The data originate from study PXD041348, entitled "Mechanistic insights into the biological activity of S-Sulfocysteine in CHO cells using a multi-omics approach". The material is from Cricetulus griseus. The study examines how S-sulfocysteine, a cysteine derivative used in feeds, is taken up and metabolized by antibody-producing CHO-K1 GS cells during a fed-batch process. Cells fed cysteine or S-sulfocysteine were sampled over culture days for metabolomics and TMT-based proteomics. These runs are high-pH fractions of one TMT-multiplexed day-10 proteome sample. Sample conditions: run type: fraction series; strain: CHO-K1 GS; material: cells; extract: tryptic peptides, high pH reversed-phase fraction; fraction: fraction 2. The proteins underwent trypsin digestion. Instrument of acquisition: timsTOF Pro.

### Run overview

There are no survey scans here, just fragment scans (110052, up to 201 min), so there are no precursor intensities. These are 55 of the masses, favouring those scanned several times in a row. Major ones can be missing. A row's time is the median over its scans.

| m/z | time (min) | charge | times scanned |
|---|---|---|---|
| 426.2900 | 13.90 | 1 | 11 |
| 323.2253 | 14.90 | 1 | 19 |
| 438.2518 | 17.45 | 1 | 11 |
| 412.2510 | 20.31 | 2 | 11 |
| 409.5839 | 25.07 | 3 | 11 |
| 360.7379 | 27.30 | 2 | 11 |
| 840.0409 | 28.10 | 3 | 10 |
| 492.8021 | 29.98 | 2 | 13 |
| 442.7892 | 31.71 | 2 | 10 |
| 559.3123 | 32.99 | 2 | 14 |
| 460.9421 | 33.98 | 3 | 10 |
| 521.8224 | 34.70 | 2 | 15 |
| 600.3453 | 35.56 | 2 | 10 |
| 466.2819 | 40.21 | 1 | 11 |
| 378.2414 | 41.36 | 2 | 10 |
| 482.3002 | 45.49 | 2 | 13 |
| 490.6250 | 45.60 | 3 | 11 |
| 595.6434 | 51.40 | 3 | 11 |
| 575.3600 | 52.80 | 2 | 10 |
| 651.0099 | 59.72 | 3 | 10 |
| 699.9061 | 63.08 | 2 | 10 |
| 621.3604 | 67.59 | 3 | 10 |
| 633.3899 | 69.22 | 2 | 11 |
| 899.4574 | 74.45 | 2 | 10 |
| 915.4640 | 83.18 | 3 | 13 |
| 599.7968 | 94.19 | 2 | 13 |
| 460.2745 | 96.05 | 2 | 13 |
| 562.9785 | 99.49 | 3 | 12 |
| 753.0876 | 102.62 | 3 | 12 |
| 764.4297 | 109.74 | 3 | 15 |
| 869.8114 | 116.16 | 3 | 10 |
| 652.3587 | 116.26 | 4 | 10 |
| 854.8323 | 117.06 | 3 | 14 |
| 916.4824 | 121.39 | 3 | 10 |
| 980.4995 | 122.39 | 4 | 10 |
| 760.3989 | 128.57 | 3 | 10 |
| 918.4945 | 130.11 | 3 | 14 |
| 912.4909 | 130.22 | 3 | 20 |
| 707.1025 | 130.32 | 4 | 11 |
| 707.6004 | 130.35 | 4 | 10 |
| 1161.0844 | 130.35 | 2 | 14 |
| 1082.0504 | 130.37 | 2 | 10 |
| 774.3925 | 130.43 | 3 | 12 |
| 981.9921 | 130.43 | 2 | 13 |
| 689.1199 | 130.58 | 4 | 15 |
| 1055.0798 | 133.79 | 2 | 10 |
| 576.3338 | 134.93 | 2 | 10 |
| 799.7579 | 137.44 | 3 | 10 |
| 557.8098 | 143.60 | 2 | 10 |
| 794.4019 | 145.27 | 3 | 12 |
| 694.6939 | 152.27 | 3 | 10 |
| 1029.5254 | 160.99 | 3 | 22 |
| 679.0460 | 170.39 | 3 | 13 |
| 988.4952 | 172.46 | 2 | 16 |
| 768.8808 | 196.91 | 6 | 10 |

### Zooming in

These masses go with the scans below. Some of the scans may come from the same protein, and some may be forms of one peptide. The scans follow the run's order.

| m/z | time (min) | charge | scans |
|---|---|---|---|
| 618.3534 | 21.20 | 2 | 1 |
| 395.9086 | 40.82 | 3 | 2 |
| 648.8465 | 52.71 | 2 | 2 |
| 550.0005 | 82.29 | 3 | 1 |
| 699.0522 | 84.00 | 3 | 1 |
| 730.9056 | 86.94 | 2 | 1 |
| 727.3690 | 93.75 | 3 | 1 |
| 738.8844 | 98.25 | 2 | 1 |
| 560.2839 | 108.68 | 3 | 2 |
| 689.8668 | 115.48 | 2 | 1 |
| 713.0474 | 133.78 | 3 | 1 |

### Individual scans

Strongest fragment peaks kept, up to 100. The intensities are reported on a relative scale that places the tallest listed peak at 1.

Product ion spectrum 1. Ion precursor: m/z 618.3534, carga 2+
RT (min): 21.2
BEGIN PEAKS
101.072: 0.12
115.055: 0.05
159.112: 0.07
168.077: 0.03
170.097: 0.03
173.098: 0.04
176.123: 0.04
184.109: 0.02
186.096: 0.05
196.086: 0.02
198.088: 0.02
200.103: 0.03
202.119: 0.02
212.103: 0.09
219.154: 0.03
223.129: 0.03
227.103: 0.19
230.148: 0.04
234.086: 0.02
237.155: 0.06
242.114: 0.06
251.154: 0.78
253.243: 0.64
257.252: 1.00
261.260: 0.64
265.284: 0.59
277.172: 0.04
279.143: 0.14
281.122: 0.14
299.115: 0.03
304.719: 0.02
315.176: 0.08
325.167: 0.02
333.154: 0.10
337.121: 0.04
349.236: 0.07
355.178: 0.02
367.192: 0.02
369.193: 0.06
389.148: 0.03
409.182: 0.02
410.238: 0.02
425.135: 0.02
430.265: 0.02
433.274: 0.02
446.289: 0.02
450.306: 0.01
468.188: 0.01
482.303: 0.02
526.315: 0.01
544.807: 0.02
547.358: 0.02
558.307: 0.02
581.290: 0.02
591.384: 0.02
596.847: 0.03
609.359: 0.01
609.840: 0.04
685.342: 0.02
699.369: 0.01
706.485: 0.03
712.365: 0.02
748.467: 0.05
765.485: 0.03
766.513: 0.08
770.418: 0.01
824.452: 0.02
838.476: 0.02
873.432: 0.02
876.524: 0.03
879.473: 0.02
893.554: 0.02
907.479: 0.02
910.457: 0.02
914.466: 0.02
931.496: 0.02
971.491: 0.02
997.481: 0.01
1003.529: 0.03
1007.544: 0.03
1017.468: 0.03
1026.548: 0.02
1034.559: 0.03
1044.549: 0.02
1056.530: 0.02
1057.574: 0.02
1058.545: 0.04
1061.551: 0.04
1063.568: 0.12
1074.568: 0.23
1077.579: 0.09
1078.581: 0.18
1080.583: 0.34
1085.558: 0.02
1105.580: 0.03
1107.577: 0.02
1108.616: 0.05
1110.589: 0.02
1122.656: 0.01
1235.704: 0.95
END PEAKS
Proposed peptide: [Acetyl]-AQTQGTK[TMTpro]R
Match confidence: 90%
Source protein: Histone deacetylase 1 (Hdac1, G3H942)
Peak assignments:
mz,ion
101.072,Q immonium
242.114,b2
609.359,precursor-H2O(2+)
609.840,precursor-NH3(2+)
748.467,y4-NH3
765.485,y4
876.524,y5-NH3
893.554,y5
1044.549,b7-NH3
1122.656,y7
1235.704,precursor

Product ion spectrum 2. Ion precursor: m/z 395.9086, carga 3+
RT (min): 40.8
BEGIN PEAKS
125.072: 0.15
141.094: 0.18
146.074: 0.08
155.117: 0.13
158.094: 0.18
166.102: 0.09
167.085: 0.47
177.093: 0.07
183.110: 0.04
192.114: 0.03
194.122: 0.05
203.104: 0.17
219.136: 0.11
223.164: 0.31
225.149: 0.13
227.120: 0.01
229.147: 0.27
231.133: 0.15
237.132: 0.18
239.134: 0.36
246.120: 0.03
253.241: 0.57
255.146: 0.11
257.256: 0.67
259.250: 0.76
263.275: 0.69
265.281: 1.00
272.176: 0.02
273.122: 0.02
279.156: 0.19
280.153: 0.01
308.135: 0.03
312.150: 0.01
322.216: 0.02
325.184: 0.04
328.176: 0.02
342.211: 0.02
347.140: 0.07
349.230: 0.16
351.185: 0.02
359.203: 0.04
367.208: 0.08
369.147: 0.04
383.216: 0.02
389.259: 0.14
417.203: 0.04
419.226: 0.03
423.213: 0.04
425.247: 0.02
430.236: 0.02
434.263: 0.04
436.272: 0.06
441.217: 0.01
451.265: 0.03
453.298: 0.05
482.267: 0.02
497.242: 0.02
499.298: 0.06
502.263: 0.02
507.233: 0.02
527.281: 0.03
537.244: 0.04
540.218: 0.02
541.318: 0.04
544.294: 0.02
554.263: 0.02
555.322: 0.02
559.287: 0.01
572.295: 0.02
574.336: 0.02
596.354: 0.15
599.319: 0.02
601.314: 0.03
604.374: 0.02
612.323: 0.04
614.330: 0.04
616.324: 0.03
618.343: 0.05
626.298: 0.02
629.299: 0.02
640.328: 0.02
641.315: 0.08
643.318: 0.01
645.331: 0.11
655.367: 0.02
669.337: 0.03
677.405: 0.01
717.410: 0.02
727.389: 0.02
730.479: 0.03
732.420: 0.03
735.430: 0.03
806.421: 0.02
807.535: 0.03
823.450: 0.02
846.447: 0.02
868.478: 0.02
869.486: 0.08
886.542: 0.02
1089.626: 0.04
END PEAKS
Proposed peptide: [TMTpro]-ERPNLPR
Match confidence: 85%
Source protein: TraB domain containing (Trabd, G3I2V0)
Peak assignments:
mz,ion
158.094,y1-NH3
255.146,y2-NH3
272.176,y2
434.263,b1
482.267,y4-NH3
499.298,y4
596.354,y5
735.430,y6-NH3

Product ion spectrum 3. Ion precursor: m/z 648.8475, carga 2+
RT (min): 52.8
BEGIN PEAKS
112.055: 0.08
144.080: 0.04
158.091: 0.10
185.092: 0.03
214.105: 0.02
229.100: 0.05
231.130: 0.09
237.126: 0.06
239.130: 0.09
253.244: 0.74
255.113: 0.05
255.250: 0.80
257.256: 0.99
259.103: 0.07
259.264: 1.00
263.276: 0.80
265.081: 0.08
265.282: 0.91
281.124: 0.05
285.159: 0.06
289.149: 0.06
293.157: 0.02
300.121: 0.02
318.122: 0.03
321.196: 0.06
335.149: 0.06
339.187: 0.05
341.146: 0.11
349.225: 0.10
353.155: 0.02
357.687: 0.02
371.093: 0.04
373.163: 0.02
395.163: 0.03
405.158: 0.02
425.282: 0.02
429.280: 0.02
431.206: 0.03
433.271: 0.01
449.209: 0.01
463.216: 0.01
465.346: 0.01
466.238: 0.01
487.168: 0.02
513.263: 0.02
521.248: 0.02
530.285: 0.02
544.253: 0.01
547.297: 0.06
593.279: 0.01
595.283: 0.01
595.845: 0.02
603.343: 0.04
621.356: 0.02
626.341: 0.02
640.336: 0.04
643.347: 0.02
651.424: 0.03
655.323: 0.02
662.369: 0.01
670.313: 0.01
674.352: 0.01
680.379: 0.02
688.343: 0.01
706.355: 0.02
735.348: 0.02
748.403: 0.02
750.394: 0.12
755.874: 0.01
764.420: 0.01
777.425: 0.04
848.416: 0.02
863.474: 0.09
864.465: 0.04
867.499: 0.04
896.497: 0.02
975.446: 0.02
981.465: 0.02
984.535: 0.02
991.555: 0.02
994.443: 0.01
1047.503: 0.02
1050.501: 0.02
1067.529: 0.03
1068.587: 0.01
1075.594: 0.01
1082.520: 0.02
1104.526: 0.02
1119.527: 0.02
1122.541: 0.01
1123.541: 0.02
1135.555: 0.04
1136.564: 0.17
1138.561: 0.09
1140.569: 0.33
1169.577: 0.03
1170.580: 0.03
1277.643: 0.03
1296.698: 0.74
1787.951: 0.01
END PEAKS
Proposed peptide: [TMTpro]-QSTELVC[Carbamidomethyl]R
Match confidence: 90%
Source protein: Conserved oligomeric Golgi complex subunit 6 (Cog6, G3I7P9)
Peak assignments:
mz,ion
158.091,y1-NH3
318.122,y2-NH3
335.149,y2
433.271,b1
547.297,y4
603.343,b3-H2O
621.356,b3
640.336,precursor-NH3(2+)
750.394,b4
863.474,b5

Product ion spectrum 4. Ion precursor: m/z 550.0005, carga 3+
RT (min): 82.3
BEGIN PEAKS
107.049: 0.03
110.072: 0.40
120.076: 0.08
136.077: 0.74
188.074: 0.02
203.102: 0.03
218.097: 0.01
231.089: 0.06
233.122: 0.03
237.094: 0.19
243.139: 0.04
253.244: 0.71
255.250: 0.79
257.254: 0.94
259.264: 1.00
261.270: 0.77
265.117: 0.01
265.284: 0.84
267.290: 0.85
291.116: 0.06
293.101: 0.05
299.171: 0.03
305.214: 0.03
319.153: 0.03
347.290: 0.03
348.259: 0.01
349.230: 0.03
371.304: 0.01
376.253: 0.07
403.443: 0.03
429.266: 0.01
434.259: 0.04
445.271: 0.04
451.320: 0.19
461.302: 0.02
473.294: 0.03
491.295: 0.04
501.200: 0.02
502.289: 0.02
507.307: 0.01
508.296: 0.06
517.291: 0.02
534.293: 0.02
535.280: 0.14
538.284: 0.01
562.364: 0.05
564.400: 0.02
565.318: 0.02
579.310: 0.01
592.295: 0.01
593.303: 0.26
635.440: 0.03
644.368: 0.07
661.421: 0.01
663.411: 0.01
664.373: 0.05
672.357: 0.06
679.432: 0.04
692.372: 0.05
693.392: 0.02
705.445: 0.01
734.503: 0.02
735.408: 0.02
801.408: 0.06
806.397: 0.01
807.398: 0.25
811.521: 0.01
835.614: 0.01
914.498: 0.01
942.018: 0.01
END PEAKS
Proposed peptide: [TMTpro]-ETHEIVAIK[TMTpro]
Match confidence: 45%
Next best: [TMTpro]-ETHEIVALK[TMTpro], probability 45%
Mass alone cannot separate the I and L versions.
Source protein: Gap junction protein (H671_xg20505, A0A061HZU4)
Peak assignments (top candidate):
mz,ion
110.072,H immonium
305.214,whole tag
434.259,b1
451.320,y1
507.307,a2
517.291,b2-H2O
564.400,y2
635.440,y3
644.368,a3
672.357,b3
734.503,y4
801.408,b4
914.498,b5
Further peaks fit a co-eluting peptide: [TMTpro]-AC[Carbamidomethyl]GVDYEVK[TMTpro], 3+, precursor 550.30. Ions: b3 593.303, y3 679.432, b4 692.372, b5 807.398

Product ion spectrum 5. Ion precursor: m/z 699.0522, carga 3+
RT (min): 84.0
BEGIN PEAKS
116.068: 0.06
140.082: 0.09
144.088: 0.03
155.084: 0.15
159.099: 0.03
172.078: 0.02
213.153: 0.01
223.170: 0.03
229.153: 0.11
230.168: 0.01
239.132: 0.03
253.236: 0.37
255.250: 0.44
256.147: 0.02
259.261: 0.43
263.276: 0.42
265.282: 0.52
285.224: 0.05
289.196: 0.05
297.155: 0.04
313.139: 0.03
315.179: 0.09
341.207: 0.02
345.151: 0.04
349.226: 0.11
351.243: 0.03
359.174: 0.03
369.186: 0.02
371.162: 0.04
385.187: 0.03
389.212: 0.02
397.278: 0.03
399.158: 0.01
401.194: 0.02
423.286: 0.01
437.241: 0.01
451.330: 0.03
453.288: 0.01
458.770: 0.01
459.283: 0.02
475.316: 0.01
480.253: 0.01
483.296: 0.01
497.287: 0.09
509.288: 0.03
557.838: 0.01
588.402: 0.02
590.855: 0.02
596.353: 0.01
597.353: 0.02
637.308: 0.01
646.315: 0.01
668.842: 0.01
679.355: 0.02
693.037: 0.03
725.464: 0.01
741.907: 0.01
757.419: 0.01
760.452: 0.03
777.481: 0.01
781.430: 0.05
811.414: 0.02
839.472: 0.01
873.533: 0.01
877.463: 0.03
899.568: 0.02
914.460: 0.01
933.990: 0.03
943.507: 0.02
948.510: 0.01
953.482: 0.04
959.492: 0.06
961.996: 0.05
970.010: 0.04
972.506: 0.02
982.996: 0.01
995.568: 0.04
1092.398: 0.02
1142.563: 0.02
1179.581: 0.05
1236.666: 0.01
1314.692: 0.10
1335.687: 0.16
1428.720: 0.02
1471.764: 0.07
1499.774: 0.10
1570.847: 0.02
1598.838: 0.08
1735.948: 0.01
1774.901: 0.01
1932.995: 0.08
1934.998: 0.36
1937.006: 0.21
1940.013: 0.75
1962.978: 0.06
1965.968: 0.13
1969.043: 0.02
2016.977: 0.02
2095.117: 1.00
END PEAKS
Proposed peptide: [TMTpro]-GLLGDRPEGDNAVPGAPR
Match confidence: 90%
Source protein: Lysosomal dipeptide transporter MFSD1 (Mfsd1, G3I516)
Peak assignments:
mz,ion
475.316,b2
480.253,y5-NH3
497.287,y5
588.402,b3
596.353,y6
693.037,precursor-H2O(3+)
760.452,b5
781.430,y8
953.482,y10
1179.581,y12
1314.692,b10
1335.687,y13
1428.720,b11
1499.774,b12
1570.847,a13
1598.838,b13
2095.117,precursor

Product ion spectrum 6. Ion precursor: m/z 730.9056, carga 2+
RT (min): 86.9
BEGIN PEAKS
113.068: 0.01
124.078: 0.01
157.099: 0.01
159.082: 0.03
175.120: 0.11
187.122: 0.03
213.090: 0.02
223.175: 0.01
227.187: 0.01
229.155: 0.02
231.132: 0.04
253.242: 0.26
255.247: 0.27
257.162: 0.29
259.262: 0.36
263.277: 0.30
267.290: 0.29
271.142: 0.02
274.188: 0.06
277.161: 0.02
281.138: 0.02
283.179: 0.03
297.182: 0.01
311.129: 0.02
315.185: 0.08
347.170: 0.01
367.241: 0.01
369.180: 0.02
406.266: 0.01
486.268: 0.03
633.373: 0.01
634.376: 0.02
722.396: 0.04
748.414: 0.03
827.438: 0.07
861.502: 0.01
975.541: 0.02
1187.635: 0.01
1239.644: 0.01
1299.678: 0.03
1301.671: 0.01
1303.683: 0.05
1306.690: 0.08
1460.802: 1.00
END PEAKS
Proposed peptide: [TMTpro]-TLDNLNPDVR
Match confidence: 99%
Source protein: Transcription initiation factor TFIID subunit 2 (LOC113830752, A0A9J7JYI6)
Peak assignments:
mz,ion
175.120,y1
257.162,y2-NH3
274.188,y2
406.266,b1
486.268,y4
634.376,b3
722.396,precursor-NH3(2+)
748.414,b4
827.438,y7
861.502,b5
975.541,b6
1187.635,b8
1460.802,precursor

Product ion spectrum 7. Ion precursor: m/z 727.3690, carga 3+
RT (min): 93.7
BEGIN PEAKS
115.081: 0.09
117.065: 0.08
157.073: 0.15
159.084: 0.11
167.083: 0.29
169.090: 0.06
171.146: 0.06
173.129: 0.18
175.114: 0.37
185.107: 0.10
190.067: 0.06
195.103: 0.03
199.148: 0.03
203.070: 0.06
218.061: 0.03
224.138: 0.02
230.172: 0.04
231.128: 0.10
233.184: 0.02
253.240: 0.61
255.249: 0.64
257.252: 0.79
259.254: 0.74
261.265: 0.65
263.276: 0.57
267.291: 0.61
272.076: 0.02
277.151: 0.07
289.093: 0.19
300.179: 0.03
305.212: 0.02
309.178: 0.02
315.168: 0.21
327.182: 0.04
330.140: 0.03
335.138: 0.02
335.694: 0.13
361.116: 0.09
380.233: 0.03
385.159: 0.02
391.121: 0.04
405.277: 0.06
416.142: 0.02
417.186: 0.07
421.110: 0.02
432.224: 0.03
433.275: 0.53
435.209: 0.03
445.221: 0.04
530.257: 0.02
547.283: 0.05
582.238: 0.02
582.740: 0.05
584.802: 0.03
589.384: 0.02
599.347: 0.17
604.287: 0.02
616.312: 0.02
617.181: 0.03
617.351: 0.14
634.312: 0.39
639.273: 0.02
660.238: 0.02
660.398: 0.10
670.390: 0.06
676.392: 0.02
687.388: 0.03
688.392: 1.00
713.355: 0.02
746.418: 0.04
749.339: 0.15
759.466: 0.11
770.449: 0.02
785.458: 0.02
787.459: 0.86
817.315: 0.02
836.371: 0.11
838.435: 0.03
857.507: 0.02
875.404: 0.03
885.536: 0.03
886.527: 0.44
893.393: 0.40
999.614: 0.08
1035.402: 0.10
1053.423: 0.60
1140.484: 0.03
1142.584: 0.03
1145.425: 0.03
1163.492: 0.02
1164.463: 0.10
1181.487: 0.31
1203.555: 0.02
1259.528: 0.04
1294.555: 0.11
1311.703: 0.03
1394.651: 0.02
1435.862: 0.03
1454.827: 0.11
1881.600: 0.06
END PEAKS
Proposed peptide: [TMTpro]-QPSAVVLQC[Carbamidomethyl]GSDSLSGDR
Match confidence: 99%
Source protein: Histone deacetylase 1 (Hdac1, G3H942)
Peak assignments:
mz,ion
289.093,internal-QC[Carbamidomethyl]
305.212,whole tag
330.140,y3-NH3
405.277,a1
433.275,b1
530.257,y5-NH3
547.283,y5
582.238,y11-H2O(2+)
599.347,b3-H2O
617.351,b3
634.312,y6
639.273,y12-NH3(2+)
660.398,a4
688.392,b4
749.339,y7
759.466,a5
787.459,b5
836.371,y8
886.527,b6
893.393,y9
999.614,b7
1035.402,y10-H2O
1053.423,y10
1164.463,y11-NH3
1181.487,y11
1294.555,y12

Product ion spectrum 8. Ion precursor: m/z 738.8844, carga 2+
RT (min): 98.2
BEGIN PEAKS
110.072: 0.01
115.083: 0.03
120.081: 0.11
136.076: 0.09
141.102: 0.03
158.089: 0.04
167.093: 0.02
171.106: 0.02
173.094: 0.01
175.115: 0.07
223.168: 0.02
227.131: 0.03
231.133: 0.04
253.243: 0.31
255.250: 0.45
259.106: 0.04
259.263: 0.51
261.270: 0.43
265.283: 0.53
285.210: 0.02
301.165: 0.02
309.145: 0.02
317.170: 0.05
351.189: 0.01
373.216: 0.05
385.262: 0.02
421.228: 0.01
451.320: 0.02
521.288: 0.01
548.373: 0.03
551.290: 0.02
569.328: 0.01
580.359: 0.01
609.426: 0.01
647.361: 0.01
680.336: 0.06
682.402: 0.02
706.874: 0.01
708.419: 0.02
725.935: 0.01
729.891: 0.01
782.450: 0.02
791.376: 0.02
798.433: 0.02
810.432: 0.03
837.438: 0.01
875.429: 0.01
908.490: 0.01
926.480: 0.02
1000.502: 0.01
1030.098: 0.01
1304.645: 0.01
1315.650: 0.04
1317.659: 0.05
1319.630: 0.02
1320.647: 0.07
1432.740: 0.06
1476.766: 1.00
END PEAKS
Proposed peptide: [TMTpro]-YTLDEFGTAR
Match confidence: 60%
Source protein: Conserved oligomeric Golgi complex subunit 6 (Cog6, G3I7P9), if the peptide is right
Peak assignments:
mz,ion
120.081,F immonium
136.076,Y immonium
551.290,y5
569.328,b2
680.336,y6
682.402,b3
729.891,precursor-H2O(2+)
926.480,b5
1476.766,precursor

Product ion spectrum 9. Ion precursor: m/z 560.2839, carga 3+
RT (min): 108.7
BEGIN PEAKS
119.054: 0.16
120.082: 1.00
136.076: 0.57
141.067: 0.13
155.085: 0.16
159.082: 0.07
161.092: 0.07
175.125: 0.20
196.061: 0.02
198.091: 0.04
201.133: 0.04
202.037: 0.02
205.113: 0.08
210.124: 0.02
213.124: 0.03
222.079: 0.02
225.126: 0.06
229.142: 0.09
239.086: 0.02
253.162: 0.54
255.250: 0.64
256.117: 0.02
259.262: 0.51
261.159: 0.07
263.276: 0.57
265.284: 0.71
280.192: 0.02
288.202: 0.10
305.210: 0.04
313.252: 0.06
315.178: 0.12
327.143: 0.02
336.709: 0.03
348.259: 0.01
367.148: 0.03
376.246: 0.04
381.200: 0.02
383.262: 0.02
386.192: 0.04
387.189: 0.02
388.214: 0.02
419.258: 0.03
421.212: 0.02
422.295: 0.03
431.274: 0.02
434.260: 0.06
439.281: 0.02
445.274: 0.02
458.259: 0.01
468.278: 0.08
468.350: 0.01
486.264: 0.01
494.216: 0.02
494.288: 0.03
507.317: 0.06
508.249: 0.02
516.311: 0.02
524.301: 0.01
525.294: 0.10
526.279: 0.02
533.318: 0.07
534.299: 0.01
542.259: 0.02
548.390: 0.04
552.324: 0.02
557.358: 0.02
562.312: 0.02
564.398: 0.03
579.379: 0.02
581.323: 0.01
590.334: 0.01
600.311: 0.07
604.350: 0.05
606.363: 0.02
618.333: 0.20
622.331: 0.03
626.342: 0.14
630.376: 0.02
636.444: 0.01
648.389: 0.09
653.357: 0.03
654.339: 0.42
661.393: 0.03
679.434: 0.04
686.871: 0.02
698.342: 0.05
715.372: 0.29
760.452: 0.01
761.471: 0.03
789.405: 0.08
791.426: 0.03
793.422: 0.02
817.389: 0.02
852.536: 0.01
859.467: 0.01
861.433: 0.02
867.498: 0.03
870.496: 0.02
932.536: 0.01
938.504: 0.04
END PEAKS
Proposed peptide: [TMTpro]-YGEYFPGTGDLR
Match confidence: 85%
Source protein: Histone deacetylase 1 (Hdac1, G3H942)
Peak assignments:
mz,ion
120.082,F immonium
136.076,Y immonium
288.202,y2
387.189,internal-TGDL
468.278,b1
525.294,b2
600.311,y6-H2O
626.342,a3
654.339,b3
698.342,y7-NH3
715.372,y7
789.405,a4
817.389,b4

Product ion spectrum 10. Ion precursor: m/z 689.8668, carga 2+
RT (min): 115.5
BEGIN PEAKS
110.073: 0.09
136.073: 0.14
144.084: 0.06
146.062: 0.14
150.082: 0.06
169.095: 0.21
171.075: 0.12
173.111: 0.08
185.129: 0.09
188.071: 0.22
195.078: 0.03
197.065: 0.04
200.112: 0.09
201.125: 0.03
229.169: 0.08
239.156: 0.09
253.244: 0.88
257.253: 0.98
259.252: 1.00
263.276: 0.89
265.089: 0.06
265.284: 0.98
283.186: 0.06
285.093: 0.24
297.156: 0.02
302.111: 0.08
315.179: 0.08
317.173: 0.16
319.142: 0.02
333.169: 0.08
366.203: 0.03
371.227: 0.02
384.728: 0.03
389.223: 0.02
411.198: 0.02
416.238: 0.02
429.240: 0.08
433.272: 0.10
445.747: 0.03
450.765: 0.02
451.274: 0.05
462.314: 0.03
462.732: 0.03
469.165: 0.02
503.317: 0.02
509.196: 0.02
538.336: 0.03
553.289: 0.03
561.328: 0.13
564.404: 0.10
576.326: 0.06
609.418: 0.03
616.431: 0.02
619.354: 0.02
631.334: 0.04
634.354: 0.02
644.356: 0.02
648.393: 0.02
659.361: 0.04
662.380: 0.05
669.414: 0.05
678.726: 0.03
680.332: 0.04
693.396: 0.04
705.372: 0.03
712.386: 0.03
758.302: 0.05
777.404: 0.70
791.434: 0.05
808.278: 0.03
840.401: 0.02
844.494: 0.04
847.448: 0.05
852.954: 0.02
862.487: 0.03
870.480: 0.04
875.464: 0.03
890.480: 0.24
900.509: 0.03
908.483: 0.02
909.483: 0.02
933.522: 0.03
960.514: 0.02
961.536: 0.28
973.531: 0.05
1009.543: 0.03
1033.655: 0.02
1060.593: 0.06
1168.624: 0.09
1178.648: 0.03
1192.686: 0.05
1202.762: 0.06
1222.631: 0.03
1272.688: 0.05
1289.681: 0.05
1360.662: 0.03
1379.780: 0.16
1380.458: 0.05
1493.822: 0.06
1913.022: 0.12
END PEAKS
Proposed peptide: [TMTpro]-QQTDIAVNW
Match confidence: 99%
Source protein: Histone deacetylase 1 (Hdac1, G3H942)
Peak assignments:
mz,ion
302.111,y2-NH3
319.142,y2
433.272,b1
561.328,b2
644.356,b3-H2O
662.380,b3
777.404,b4
890.480,b5
961.536,b6
1060.593,b7

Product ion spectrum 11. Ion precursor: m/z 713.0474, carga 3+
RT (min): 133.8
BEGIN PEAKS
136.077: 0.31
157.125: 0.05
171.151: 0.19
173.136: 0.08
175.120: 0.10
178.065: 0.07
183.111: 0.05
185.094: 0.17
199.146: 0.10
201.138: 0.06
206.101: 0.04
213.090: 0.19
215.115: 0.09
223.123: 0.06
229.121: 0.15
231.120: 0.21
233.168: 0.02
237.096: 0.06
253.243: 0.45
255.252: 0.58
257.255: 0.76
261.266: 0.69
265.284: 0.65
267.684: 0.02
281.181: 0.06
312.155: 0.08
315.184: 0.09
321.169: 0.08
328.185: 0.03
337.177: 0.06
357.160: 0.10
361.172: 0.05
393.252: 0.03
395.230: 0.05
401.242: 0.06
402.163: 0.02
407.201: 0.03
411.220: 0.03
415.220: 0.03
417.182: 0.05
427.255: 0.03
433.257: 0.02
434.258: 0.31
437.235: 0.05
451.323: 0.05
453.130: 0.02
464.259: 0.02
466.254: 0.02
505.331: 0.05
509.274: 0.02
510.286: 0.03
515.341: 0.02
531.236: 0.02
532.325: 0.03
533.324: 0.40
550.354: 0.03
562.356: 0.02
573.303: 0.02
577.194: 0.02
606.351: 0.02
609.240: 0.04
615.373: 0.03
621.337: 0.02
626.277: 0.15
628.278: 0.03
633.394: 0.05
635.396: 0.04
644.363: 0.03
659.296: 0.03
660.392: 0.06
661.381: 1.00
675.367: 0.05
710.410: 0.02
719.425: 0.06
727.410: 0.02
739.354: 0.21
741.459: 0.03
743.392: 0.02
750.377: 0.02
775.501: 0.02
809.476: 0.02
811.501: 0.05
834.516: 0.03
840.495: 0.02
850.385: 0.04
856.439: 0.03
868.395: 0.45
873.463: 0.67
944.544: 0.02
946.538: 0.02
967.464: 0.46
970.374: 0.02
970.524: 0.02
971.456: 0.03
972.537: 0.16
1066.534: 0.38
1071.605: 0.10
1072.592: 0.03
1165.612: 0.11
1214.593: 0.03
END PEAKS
Proposed peptide: [TMTpro]-EVQPDVVVVELC[Carbamidomethyl]QYR
Match confidence: 99%
Source protein: TraB domain containing (Trabd, G3I2V0)
Peak assignments:
mz,ion
136.077,Y immonium
171.151,internal-VV-CO
175.120,y1
199.146,internal-VV
312.155,internal-PDV
328.185,internal-VVE
427.255,internal-VVVE
434.258,b1
505.331,a2
533.324,b2
609.240,y4-NH3
626.277,y4
633.394,a3
644.363,b3-NH3
661.381,b3
739.354,y5
850.385,y6-H2O
856.439,b5-NH3
868.395,y6
873.463,b5
967.464,y7
972.537,b6
1066.534,y8
1071.605,b7
1165.612,y9

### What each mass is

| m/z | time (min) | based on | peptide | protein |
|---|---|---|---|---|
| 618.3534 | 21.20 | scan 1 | [Acetyl]-AQTQGTK[TMTpro]R | Hdac1 |
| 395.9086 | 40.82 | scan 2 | [TMTpro]-ERPNLPR | Trabd |
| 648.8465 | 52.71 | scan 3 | [TMTpro]-QSTELVC[Carbamidomethyl]R | Cog6 |
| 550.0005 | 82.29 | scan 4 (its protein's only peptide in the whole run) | [TMTpro]-ETHEIVAIK[TMTpro] (I or L uncertain) | Gap junction protein (A0A061HZU4) (rests on one peptide) |
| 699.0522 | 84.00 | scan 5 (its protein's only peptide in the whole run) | [TMTpro]-GLLGDRPEGDNAVPGAPR | Mfsd1 (rests on one peptide) |
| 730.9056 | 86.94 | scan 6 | [TMTpro]-TLDNLNPDVR | Transcription initiation factor TFIID subunit 2 (A0A9J7JYI6) |
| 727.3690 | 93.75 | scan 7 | [TMTpro]-QPSAVVLQC[Carbamidomethyl]GSDSLSGDR | Hdac1 |
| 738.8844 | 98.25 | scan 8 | [TMTpro]-YTLDEFGTAR (uncertain) | Cog6, if the peptide is right |
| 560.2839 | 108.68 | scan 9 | [TMTpro]-YGEYFPGTGDLR | Hdac1 |
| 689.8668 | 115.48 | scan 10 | [TMTpro]-QQTDIAVNW | Hdac1 |
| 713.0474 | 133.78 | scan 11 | [TMTpro]-EVQPDVVVVELC[Carbamidomethyl]QYR | Trabd |

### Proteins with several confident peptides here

- Scans 1, 7, 9 and 10: 4 peptides of Histone deacetylase 1 (Hdac1, G3H942). These scans cover residues 2-9, 127-135, 201-212 and 253-270 of its 482 residues.
- Scans 2 and 11: 2 peptides of TraB domain containing (Trabd, G3I2V0). These scans cover residues 55-61 and 96-110 of its 376 residues.